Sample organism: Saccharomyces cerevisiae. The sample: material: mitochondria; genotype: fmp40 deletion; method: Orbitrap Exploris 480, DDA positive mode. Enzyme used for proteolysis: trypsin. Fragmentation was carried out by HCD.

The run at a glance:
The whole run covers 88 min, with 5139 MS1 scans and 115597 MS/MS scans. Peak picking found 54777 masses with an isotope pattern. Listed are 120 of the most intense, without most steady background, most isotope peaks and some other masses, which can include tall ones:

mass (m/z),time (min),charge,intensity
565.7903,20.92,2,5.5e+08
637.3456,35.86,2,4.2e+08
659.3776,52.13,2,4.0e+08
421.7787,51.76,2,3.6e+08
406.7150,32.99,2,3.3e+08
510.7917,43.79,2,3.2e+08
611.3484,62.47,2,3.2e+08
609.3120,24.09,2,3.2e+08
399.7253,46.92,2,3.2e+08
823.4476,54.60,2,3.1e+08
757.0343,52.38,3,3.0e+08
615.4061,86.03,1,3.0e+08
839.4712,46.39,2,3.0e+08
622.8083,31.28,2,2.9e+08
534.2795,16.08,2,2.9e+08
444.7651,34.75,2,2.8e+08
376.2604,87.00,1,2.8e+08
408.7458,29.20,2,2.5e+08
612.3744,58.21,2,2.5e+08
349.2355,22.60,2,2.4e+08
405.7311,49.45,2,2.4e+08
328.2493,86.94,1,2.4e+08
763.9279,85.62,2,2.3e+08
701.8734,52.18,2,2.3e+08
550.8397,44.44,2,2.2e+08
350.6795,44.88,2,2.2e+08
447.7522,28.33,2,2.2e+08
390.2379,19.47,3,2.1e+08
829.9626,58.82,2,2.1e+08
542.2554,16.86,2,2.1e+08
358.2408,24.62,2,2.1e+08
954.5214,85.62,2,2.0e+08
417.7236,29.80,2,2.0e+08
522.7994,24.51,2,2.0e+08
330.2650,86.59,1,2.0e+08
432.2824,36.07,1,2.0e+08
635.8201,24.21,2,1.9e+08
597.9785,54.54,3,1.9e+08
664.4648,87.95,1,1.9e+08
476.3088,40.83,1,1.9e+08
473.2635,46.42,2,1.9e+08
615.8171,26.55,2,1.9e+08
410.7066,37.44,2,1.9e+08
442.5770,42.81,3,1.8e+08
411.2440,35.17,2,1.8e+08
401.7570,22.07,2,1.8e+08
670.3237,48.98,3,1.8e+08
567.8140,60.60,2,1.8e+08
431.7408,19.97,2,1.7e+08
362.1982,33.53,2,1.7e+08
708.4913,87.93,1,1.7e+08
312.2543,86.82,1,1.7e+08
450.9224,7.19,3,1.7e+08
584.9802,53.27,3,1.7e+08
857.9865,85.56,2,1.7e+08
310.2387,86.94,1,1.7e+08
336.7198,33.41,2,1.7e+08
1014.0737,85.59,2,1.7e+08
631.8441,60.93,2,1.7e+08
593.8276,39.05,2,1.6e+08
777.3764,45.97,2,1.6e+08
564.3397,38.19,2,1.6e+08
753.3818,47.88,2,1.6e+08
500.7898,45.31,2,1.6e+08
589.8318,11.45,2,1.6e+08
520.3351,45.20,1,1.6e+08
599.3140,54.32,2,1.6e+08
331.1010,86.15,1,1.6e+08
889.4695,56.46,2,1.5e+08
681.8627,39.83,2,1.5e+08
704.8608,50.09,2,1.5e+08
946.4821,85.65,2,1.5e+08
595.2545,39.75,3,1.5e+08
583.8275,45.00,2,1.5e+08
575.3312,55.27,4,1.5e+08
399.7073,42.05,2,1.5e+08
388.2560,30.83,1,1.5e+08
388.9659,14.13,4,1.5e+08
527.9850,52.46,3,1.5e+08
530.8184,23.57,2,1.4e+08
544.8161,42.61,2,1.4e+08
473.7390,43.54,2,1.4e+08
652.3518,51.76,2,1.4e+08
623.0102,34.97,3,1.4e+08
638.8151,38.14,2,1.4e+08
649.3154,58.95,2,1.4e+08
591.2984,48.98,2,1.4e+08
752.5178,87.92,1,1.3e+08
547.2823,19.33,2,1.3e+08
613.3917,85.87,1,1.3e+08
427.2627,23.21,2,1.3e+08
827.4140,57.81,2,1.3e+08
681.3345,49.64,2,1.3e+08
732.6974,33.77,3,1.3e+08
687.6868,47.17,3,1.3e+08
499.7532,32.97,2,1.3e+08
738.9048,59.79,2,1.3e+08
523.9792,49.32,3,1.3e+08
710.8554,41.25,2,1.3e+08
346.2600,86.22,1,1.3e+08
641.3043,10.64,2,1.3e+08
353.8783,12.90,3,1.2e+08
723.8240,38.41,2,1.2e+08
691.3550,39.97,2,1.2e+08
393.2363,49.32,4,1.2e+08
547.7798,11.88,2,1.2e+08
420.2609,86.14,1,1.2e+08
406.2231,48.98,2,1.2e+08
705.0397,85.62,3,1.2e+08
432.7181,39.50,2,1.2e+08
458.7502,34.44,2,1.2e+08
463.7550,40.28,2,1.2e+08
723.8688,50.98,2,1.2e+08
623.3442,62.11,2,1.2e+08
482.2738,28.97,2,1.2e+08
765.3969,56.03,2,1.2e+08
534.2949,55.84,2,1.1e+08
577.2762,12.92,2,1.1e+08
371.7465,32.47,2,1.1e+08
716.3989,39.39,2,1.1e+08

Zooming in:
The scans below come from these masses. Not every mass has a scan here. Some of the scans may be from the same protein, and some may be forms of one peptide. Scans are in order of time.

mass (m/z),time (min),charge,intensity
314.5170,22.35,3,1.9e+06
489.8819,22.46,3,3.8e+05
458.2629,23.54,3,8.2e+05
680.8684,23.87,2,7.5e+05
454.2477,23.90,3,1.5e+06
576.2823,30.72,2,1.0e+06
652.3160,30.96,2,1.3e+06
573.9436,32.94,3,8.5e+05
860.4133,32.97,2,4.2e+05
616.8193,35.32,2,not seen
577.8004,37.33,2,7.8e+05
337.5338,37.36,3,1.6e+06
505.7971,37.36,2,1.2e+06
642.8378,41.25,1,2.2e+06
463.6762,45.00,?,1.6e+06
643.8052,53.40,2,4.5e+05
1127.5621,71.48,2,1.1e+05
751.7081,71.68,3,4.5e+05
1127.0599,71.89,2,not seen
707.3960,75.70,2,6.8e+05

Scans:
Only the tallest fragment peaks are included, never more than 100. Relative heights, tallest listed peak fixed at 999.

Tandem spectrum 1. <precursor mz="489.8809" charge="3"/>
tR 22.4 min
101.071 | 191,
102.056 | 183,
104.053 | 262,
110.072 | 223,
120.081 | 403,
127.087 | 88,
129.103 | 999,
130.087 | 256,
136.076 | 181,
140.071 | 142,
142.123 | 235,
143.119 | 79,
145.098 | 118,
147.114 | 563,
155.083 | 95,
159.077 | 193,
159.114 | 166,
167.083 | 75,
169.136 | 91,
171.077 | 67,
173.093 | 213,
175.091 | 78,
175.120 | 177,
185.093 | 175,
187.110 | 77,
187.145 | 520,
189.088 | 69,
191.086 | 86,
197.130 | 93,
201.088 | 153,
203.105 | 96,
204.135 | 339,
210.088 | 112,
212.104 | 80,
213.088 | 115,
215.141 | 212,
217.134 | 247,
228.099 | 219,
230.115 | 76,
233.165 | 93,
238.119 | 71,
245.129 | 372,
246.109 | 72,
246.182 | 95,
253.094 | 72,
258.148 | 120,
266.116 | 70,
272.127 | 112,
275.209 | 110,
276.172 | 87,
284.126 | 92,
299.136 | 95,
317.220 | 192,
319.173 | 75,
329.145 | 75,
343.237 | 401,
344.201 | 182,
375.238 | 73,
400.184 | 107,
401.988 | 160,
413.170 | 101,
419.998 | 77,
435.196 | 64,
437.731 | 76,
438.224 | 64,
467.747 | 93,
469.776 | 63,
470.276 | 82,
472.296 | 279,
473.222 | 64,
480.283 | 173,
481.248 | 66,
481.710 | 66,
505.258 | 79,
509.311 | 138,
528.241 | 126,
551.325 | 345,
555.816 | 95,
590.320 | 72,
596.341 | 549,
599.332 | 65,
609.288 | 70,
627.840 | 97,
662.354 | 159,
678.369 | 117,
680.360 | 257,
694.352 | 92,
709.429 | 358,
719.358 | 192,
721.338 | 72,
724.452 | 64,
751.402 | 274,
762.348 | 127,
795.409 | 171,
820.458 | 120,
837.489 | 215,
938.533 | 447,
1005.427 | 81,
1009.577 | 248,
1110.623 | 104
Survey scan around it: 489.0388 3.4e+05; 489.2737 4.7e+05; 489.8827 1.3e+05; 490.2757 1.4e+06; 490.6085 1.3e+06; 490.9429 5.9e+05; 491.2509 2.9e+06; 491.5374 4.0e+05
Ranked matches:
* MAM[+15.9949]LDQSFHDEK [70%]
* M[+15.9949]AMLDQSFHDEK [20%]
Positional isomers that this scan does not fully resolve.
Source protein: Mitochondrial intermediate peptidase (OCT1, P35999)
Ions assigned, assuming the first: 129.103 [y(1)-H2O], 147.114 [y(1)], 120.081 [Imm-F], 104.053 [Imm-M], 130.087 [y(1)-NH3], 110.072 [Imm-H], 101.071 [Imm-Q], 102.056 [Imm-E], 762.348 [y(6)], 528.241 [y(4)], 258.148 [y(2)-H2O], 1005.427 [y(8)], 175.091 [a(2)]

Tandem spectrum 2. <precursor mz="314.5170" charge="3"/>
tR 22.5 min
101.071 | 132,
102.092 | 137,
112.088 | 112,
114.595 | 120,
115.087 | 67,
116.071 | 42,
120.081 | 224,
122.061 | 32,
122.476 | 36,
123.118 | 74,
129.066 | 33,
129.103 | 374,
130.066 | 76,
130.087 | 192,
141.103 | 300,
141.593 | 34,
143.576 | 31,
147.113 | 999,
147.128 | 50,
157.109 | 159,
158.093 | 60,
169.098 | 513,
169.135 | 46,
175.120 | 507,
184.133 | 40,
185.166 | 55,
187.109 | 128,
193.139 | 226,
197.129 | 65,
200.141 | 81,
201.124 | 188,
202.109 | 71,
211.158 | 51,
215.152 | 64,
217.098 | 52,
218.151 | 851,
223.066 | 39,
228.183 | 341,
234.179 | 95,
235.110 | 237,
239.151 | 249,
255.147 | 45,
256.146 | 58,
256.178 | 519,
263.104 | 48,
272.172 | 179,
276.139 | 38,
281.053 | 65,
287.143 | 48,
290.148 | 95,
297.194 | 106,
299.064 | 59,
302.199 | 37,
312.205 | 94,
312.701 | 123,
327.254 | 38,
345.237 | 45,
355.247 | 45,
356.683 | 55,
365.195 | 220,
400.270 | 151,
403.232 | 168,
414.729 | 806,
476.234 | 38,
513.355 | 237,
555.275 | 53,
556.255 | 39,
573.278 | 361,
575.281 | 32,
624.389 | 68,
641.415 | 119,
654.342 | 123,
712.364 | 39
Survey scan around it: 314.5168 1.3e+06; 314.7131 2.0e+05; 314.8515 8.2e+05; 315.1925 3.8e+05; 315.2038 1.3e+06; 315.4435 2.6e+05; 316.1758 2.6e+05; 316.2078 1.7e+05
Ranked matches:
* LVRPWDR [99%]
Source protein: Mitochondrial intermediate peptidase (OCT1, P35999)
Ions assigned: 414.729 [y(6) 2+], 175.120 [y(1)], 573.278 [y(4)], 365.195 [y(5) 2+], 157.109 [y(1)-H2O], 112.088 [Imm-R-NH3], 290.148 [y(2)], 158.093 [y(1)-NH3], 356.683 [y(5)-NH3 2+], 185.166 [a(2)], 555.275 [y(4)-H2O], 287.143 [y(4) 2+], 556.255 [y(4)-NH3]

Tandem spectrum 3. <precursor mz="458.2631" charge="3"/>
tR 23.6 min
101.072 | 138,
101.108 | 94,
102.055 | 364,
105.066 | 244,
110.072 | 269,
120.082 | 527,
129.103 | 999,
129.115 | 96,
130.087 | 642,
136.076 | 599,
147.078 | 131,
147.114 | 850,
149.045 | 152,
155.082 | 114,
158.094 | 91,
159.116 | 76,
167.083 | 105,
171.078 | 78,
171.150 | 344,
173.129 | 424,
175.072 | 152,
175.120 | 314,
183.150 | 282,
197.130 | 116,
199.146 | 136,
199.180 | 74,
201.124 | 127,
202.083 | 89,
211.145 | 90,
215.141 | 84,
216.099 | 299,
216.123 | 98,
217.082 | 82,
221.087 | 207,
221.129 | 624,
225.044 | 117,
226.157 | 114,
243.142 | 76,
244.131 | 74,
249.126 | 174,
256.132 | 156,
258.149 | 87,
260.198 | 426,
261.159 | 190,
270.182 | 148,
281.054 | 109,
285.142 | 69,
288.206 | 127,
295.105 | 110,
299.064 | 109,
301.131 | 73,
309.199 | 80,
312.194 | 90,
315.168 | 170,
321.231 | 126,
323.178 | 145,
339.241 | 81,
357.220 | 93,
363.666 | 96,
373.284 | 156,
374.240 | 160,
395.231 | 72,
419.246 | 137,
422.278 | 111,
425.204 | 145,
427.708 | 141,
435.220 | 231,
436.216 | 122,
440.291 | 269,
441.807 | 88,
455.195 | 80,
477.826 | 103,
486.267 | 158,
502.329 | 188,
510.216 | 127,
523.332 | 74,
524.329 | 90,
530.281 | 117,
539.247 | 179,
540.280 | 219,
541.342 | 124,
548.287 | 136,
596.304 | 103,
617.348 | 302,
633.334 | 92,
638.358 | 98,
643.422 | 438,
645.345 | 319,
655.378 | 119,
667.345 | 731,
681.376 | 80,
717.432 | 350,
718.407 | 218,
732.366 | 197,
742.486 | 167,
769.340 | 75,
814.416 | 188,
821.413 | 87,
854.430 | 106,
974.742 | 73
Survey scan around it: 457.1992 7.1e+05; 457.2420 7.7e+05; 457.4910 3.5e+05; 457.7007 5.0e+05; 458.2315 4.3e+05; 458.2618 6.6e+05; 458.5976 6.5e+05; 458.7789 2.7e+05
Ranked matches:
* KPLTTNTDEILK [99%]
Source protein: Mitochondrial intermediate peptidase (OCT1, P35999)
Ions assigned: 129.103 [y(1)-H2O], 147.114 [y(1)], 130.087 [y(1)-NH3], 260.198 [y(2)], 102.055 [Imm-E], 617.348 [y(5)], 440.291 [b(4)], 105.066 [b(2)-NH3 2+], 718.407 [y(6)], 502.329 [y(4)], 373.284 [y(3)], 548.287 [b(10)-H2O 2+], 321.231 [b(3)-H2O], 541.342 [b(5)], 655.378 [b(6)], 226.157 [b(2)], 422.278 [b(4)-H2O], 854.430 [b(8)-NH3], 638.358 [b(6)-NH3], 101.108 [a(1)], 312.194 [internal-PLT], 339.241 [b(3)], 523.332 [b(5)-H2O]

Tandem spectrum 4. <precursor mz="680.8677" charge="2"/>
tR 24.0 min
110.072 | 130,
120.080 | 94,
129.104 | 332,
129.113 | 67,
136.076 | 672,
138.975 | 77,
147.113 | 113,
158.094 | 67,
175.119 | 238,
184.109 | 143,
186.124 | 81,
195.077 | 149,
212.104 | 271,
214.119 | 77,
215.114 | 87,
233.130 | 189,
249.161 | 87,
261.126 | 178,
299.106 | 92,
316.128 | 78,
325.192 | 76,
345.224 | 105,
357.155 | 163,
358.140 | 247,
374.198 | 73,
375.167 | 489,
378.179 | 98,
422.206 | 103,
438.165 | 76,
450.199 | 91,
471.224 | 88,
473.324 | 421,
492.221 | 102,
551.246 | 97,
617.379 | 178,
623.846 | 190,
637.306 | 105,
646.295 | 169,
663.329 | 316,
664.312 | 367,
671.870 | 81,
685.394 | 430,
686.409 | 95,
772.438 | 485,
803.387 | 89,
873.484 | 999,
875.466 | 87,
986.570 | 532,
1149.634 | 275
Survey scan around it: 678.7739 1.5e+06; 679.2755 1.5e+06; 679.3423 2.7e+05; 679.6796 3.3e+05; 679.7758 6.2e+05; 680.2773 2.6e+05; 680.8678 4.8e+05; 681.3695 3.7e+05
Ranked matches:
* NPYLTSPDGLRK [99%]
Source protein: Mitochondrial intermediate peptidase (OCT1, P35999)
Ions assigned: 873.484 [y(8)], 136.076 [Imm-Y], 986.570 [y(9)], 375.167 [b(3)], 772.438 [y(7)], 685.394 [y(6)], 473.324 [y(4)], 129.104 [y(1)-H2O], 1149.634 [y(10)], 212.104 [b(2)], 358.140 [b(3)-NH3], 623.846 [y(11) 2+], 233.130 [internal-PY-CO], 261.126 [internal-PY], 357.155 [b(3)-H2O], 195.077 [b(2)-NH3], 184.109 [a(2)], 147.113 [y(1)], 471.224 [b(4)-NH3], 671.870 [precursor-H2O 2+], 129.113 [Imm-R]

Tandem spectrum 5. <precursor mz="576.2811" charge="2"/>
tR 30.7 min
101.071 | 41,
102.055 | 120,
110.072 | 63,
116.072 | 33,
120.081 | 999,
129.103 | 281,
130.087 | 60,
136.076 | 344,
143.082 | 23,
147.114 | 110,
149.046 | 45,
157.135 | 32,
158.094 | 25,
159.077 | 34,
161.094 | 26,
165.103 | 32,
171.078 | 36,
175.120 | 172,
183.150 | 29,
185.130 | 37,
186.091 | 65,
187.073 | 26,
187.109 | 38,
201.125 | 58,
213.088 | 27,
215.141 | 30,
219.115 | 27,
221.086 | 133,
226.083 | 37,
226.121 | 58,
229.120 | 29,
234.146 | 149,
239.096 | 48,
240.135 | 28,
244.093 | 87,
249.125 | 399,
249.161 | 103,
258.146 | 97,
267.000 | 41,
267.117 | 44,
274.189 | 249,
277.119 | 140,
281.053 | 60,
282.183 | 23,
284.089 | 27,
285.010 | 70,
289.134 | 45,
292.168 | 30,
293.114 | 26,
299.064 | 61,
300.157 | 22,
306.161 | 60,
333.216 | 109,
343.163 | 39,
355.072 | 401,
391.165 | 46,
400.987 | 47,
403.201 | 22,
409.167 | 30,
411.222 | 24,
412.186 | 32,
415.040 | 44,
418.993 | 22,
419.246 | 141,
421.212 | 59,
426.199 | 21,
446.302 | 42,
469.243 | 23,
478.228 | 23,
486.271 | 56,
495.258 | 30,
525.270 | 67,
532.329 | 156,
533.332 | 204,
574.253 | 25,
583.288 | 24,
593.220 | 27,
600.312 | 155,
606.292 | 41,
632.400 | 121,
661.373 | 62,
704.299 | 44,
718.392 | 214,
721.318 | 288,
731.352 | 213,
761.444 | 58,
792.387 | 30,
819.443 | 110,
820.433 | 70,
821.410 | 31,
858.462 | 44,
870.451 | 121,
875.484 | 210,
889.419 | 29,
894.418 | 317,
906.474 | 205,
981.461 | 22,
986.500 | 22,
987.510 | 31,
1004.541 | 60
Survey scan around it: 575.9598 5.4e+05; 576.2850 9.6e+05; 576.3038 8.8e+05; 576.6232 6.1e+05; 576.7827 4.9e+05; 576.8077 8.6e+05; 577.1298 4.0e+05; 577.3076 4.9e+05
Ranked matches:
* SGIYMNPDVR [99%]
Source protein: Mitochondrial intermediate peptidase (OCT1, P35999)
Ions assigned: 136.076 [Imm-Y], 894.418 [y(7)], 274.189 [y(2)], 731.352 [y(6)], 175.120 [y(1)], 600.312 [y(5)], 258.146 [b(3)], 421.212 [b(4)], 486.271 [y(4)], 240.135 [b(3)-H2O], 158.094 [y(1)-NH3], 583.288 [y(5)-NH3], 469.243 [y(4)-NH3], 403.201 [b(4)-H2O]
Probable co-eluting peptide: FENEVSIVSK (2+), giving 147.114 [y(1)], 234.146 [y(2)], 277.119 [b(2)], 333.216 [y(3)], 391.165 [b(3)], 446.302 [y(4)], 533.332 [y(5)], 632.400 [y(6)], 761.444 [y(7)], 875.484 [y(8)]

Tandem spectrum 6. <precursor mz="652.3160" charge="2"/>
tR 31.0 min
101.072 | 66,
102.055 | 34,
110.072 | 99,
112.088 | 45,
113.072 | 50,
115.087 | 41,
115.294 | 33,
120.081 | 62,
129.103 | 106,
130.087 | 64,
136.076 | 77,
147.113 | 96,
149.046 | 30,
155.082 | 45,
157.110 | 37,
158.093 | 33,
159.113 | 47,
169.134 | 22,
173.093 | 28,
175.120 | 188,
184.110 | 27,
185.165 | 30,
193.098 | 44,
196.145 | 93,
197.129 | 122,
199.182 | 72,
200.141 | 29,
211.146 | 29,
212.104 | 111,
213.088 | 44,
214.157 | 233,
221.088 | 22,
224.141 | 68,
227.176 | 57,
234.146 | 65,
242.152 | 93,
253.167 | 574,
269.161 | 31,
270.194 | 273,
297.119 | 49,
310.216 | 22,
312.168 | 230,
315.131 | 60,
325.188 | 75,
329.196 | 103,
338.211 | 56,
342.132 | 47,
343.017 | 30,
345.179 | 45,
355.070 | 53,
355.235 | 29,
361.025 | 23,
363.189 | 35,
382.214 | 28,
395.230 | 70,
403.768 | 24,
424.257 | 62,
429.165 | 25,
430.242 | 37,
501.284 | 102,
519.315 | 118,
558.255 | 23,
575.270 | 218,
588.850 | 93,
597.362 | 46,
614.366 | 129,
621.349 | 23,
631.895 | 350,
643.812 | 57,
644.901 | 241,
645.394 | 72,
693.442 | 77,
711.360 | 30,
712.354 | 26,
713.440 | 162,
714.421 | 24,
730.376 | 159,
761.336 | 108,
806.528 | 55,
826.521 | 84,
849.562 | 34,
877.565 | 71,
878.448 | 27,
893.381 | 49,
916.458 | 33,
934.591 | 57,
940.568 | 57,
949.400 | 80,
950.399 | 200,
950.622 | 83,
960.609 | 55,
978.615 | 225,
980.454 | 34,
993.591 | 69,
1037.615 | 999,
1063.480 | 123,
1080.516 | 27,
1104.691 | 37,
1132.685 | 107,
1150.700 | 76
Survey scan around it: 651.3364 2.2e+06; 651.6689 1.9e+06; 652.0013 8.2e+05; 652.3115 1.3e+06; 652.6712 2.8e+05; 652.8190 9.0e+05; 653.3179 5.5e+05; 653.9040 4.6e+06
Ranked matches:
* QLIGMGEPDESK [99%]
Source protein: Putative N-terminal acetyltransferase 2 (NAT2, P37293)
Ions assigned: 214.157 [a(2)], 575.270 [y(5)], 761.336 [y(7)], 129.103 [y(1)-H2O], 147.113 [y(1)], 242.152 [b(2)], 949.400 [y(9)], 395.230 [b(4)-NH3], 224.141 [b(2)-H2O], 101.072 [a(1)], 234.146 [y(2)], 130.087 [y(1)-NH3], 338.211 [b(3)-NH3], 345.179 [y(3)-H2O], 363.189 [y(3)], 102.055 [Imm-E], 711.360 [b(7)-H2O], 355.235 [b(3)]

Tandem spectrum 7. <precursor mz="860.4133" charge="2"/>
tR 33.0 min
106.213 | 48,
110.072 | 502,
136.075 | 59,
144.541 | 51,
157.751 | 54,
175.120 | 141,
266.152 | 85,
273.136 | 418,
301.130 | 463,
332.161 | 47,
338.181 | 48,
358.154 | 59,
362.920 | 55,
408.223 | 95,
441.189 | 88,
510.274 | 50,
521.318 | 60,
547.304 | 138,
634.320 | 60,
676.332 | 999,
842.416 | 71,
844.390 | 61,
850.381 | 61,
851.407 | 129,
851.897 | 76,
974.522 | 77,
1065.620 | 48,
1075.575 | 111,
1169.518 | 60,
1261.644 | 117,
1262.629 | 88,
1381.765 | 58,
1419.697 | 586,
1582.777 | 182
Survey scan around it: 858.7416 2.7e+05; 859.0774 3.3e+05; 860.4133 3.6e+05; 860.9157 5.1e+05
Ranked matches:
* HYGTGETIQADMLQR [99%]
Source protein: Mitochondrial intermediate peptidase (OCT1, P35999)
Ions assigned: 1419.697 [y(13)], 110.072 [Imm-H], 301.130 [b(2)], 273.136 [a(2)], 1582.777 [y(14)], 175.120 [y(1)], 547.304 [y(4)], 851.407 [precursor-H2O 2+], 1261.644 [y(11)], 1075.575 [y(9)], 441.189 [b(4)-H2O], 974.522 [y(8)], 851.897 [precursor-NH3 2+], 844.390 [y(7)-NH3], 136.075 [Imm-Y], 358.154 [b(3)]

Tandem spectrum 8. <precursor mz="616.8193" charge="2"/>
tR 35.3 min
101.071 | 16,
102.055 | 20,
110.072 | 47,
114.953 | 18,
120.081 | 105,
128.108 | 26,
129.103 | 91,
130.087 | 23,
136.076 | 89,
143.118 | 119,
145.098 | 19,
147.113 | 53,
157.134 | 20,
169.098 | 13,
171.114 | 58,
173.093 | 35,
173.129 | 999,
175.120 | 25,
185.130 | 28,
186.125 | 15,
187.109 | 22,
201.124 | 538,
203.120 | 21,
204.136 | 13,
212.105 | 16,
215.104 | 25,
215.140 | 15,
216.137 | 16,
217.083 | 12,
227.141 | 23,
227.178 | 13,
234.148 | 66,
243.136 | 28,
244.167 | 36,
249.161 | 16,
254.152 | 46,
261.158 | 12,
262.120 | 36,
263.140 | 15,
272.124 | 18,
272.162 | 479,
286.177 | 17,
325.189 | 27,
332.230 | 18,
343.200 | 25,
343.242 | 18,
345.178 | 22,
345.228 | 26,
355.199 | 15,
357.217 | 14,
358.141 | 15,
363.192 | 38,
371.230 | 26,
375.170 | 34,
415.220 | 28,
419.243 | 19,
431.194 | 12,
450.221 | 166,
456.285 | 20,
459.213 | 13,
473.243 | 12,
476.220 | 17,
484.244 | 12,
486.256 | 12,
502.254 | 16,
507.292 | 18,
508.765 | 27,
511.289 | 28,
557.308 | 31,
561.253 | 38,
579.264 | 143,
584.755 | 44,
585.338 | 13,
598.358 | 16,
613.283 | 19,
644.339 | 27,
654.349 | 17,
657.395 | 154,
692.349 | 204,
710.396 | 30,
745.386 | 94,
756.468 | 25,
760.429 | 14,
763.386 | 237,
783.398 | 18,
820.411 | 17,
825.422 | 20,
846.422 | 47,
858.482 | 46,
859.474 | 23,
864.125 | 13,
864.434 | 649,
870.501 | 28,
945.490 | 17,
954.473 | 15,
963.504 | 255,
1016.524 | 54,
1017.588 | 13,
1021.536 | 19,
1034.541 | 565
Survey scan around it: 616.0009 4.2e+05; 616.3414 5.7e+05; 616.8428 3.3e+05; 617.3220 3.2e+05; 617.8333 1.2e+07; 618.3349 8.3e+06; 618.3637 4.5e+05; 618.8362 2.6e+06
Against scan 4, the neutral mass is about 128.10 Da lighter. The peaks in common include scan 4's b(2) and b(3). Shifted by that mass: scan 4's y(4) to 345.228 (y(3) here), y(6) to 557.308 (y(5) here), y(7) to 644.339 (y(6) here), y(8) to 745.386 (y(7) here), y(9) to 858.482 (y(8) here).
Ranked matches:
* NPYLTSPDGLR [90%]
Source protein: Mitochondrial intermediate peptidase (OCT1, P35999)
Ions assigned: 745.386 [y(7)], 136.076 [Imm-Y], 858.482 [y(8)], 375.170 [b(3)], 557.308 [y(5)], 644.339 [y(6)], 345.228 [y(3)], 175.120 [y(1)], 1021.536 [y(9)], 212.105 [b(2)], 358.141 [b(3)-NH3]

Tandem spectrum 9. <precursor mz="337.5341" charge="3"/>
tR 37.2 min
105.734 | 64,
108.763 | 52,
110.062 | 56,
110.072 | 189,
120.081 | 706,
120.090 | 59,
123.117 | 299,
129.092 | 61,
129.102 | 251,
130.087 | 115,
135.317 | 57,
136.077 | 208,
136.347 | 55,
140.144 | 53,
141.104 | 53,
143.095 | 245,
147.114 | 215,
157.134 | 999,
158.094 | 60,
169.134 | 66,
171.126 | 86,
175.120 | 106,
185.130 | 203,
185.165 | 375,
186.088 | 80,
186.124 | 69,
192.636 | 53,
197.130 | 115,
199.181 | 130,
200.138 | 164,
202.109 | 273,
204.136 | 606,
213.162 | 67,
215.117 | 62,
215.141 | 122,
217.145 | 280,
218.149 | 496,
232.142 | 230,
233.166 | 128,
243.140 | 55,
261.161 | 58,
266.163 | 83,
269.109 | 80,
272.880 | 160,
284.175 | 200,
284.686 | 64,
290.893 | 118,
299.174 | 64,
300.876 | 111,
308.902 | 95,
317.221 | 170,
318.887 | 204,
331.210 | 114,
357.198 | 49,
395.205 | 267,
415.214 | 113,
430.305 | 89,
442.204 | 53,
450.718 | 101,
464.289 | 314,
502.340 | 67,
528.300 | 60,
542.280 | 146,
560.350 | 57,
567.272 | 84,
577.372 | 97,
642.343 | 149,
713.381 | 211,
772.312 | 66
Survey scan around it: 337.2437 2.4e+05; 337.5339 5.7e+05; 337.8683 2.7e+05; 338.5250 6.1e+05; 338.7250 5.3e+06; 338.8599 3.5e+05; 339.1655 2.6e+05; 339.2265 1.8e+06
Ranked matches:
* AILANLMHK [99%]
Source protein: Mitochondrial intermediate peptidase (OCT1, P35999)
Ions assigned: 157.134 [a(2)], 129.102 [y(1)-H2O], 147.114 [y(1)], 713.381 [y(6)], 185.130 [b(2)], 284.175 [y(2)], 110.072 [Imm-H], 642.343 [y(5)], 130.087 [y(1)-NH3], 415.214 [y(3)], 266.163 [y(2)-H2O], 299.174 [internal-LAN], 528.300 [y(4)], 357.198 [y(6) 2+]

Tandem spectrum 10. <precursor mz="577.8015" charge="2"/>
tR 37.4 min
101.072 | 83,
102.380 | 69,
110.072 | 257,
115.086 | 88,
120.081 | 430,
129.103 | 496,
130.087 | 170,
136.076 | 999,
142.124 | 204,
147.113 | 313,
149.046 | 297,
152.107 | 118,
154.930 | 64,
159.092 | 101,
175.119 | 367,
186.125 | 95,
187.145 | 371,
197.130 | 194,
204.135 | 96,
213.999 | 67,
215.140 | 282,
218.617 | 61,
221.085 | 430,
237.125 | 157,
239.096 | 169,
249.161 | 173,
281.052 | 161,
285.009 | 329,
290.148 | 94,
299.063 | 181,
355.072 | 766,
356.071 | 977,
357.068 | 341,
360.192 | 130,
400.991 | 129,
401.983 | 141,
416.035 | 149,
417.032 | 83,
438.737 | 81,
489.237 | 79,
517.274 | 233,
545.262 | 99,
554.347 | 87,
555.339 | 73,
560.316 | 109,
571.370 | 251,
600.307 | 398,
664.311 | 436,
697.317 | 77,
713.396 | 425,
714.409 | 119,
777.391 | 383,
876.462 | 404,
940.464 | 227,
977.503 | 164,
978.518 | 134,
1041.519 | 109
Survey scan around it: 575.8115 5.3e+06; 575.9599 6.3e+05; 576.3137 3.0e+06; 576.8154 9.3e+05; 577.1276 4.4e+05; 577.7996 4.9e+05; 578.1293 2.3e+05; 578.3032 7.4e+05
Ranked matches:
* LTYIM[+15.9949]NLDR [99%]
Source protein: Mitochondrial intermediate peptidase (OCT1, P35999)
Ions assigned: 136.076 [Imm-Y], 664.311 [y(5)], 713.396 [y(6)-CH4SO], 876.462 [y(7)-CH4SO], 777.391 [y(6)], 187.145 [a(2)], 175.119 [y(1)], 215.140 [b(2)], 517.274 [y(4)], 940.464 [y(7)], 197.130 [b(2)-H2O], 360.192 [b(3)-H2O], 1041.519 [y(8)], 290.148 [y(2)]

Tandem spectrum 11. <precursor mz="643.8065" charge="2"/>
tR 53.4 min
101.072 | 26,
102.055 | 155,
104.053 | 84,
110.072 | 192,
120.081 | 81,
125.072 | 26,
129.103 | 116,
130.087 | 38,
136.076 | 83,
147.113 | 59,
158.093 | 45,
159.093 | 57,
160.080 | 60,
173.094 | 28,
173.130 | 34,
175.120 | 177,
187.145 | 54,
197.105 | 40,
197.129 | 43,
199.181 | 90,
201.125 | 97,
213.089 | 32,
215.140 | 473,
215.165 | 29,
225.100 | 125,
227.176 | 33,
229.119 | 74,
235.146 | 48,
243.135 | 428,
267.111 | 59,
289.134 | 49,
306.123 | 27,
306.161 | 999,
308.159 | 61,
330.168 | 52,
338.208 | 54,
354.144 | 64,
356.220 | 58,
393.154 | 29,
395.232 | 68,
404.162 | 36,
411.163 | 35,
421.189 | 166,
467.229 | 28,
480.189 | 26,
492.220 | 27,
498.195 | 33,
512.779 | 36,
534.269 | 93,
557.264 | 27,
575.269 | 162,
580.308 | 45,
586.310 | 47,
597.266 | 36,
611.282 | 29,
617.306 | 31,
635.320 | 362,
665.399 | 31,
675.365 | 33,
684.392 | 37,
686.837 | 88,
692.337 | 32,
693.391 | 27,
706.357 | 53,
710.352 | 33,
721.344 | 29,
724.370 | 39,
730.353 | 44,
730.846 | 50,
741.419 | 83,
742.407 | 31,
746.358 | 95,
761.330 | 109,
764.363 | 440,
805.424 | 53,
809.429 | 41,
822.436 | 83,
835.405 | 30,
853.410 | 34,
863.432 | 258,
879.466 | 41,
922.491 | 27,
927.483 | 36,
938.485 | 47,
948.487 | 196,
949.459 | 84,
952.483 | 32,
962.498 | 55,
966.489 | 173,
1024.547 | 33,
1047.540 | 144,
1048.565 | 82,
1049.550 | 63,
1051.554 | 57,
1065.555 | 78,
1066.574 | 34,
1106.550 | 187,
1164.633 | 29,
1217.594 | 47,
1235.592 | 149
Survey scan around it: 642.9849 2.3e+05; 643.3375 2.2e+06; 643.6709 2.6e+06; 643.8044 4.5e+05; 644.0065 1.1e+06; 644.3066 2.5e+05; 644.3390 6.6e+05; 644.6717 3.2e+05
Relative to scan 6, the neutral mass is about 17.02 Da lighter. Shared peaks include scan 6's y(1), y(5) and y(7). Moved by the same mass: that scan's b(3) to 338.208.
Ranked matches:
* [-17.0265]-QLIGMGEPDESK [90%]
Source protein: Putative N-terminal acetyltransferase 2 (NAT2, P37293)
Ions assigned: 575.269 [y(5)], 102.055 [Imm-E], 129.103 [y(1)-H2O], 761.330 [y(7)], 104.053 [Imm-M], 395.232 [b(4)], 147.113 [y(1)], 338.208 [b(3)], 197.129 [a(2)], 130.087 [y(1)-NH3], 557.264 [y(5)-H2O], 101.072 [Imm-Q]
Probable co-eluting peptide: LEILSHEGSVVETIDMR (3+), giving 175.120 [y(1)], 243.135 [b(2)], 306.161 [y(2)], 356.220 [b(3)], 421.189 [y(3)], 534.269 [y(4)], 635.320 [y(5)], 764.363 [y(6)], 822.436 [b(7)], 863.432 [y(7)], 879.466 [b(8)], 962.498 [y(8)], 966.489 [b(9)], 1065.555 [b(10)], 1106.550 [y(10)], 1164.633 [b(11)], 1235.592 [y(11)]

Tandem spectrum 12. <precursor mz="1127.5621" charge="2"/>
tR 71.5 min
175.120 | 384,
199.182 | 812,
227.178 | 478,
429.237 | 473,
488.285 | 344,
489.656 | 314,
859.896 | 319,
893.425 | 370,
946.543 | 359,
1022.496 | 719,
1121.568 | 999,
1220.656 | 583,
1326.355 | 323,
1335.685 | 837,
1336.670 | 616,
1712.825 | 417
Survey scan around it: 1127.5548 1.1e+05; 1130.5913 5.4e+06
Ranked matches:
* IISDIDNFDVVENYQALER at M+1 [90%]
Source protein: Mitochondrial intermediate peptidase (OCT1, P35999)
Ions assigned: 1121.568 [y(9)], 199.182 [a(2)], 1022.496 [y(8)], 227.178 [b(2)], 429.237 [b(4)], 175.120 [y(1)], 488.285 [y(4)]

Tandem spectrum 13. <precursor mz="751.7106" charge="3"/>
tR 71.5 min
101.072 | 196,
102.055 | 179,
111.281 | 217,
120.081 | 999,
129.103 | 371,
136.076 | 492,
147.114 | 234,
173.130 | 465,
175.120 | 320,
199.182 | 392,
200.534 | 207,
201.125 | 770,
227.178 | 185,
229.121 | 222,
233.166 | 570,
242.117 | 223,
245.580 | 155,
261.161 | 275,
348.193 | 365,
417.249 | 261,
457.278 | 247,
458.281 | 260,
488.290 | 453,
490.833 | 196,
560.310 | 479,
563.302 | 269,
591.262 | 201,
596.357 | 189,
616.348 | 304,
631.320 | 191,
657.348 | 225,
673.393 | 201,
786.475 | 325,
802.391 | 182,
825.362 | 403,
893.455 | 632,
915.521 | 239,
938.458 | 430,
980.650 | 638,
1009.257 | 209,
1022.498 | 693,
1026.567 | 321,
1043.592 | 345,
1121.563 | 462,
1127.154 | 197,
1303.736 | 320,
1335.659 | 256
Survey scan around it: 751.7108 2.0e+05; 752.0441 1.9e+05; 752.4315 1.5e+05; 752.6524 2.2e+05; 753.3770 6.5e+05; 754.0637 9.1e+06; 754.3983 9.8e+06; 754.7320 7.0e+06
Ranked matches:
* IISDIDNFDVVENYQALER [99%]
Source protein: Mitochondrial intermediate peptidase (OCT1, P35999)
Ions assigned: 120.081 [Imm-F], 1022.498 [y(8)], 893.455 [y(7)], 136.076 [Imm-Y], 1121.563 [y(9)], 488.290 [y(4)], 199.182 [a(2)], 175.120 [y(1)], 616.348 [y(5)], 417.249 [y(3)], 1335.659 [y(11)], 657.348 [b(6)], 101.072 [Imm-Q], 227.178 [b(2)], 102.055 [Imm-E]

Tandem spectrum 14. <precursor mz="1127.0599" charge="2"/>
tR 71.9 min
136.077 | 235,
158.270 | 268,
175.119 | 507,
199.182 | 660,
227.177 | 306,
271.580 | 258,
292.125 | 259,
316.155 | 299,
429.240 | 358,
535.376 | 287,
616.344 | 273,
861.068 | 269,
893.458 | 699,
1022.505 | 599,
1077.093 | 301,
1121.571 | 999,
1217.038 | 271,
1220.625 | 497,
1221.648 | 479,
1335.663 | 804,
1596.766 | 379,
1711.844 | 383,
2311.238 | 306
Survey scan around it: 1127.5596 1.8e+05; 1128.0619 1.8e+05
The same neutral mass as scan 13, at another charge and at about the same time. Recurring here: that scan's b(2), y(1), y(5), y(7), y(8), y(9) and y(11).
Ranked matches:
* IISDIDNFDVVENYQALER [99%]
Source protein: Mitochondrial intermediate peptidase (OCT1, P35999)
Ions assigned: 1121.571 [y(9)], 1335.663 [y(11)], 893.458 [y(7)], 199.182 [a(2)], 1022.505 [y(8)], 175.119 [y(1)], 1220.625 [y(10)], 1596.766 [y(13)], 429.240 [b(4)], 227.177 [b(2)], 316.155 [internal-ISD], 616.344 [y(5)], 136.077 [Imm-Y]

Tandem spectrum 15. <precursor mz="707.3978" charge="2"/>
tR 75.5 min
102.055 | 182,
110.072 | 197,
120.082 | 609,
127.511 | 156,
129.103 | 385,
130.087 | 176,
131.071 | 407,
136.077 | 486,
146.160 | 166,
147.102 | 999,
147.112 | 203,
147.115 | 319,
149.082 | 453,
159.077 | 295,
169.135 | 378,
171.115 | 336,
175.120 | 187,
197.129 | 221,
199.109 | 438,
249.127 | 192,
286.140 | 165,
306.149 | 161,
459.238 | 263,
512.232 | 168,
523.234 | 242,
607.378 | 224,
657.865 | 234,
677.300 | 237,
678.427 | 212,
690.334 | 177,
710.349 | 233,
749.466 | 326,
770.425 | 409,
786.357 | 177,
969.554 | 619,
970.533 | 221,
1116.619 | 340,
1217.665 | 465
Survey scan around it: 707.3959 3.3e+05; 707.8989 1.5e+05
Ranked matches:
* VPTFGYAAYALLK [99%]
Source protein: Mitochondrial intermediate peptidase (OCT1, P35999)
Ions assigned: 969.554 [y(9)], 120.082 [Imm-F], 136.077 [Imm-Y], 1217.665 [y(11)], 129.103 [y(1)-H2O], 169.135 [a(2)], 1116.619 [y(10)], 749.466 [y(7)], 657.865 [y(12) 2+], 607.378 [y(5)], 197.129 [b(2)], 678.427 [y(6)], 147.112 [y(1)], 130.087 [y(1)-NH3], 306.149 [internal-TFG]

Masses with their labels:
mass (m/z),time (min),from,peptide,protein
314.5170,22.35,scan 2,LVRPWDR,OCT1
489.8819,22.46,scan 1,MAM[+15.9949]LDQSFHDEK (site uncertain),OCT1
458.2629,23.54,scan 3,KPLTTNTDEILK,OCT1
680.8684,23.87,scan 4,NPYLTSPDGLRK,OCT1
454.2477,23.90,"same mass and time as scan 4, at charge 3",NPYLTSPDGLRK,OCT1
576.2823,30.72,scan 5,SGIYMNPDVR,OCT1
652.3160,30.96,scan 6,QLIGMGEPDESK,NAT2
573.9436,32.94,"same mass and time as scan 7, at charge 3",HYGTGETIQADMLQR,OCT1
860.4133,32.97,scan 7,HYGTGETIQADMLQR,OCT1
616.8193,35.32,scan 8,NPYLTSPDGLR,OCT1
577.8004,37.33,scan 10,LTYIM[+15.9949]NLDR,OCT1
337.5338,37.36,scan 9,AILANLMHK,OCT1
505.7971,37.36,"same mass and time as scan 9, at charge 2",AILANLMHK,OCT1
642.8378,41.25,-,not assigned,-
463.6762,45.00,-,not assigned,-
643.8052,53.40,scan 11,[-17.0265]-QLIGMGEPDESK,NAT2
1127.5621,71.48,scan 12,IISDIDNFDVVENYQALER at M+1,OCT1
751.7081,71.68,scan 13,IISDIDNFDVVENYQALER,OCT1
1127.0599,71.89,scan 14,IISDIDNFDVVENYQALER,OCT1
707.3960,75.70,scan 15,VPTFGYAAYALLK,OCT1

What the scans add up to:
- Scans 1, 2, 3, 4, 5, 7, 8, 9, 10, 12, 13, 14 and 15: 11 peptides of Mitochondrial intermediate peptidase (OCT1, P35999). These scans cover residues 80-91, 117-125, 208-217, 277-289, 323-331, 382-400, 609-623 and 642-672 of its 772 residues.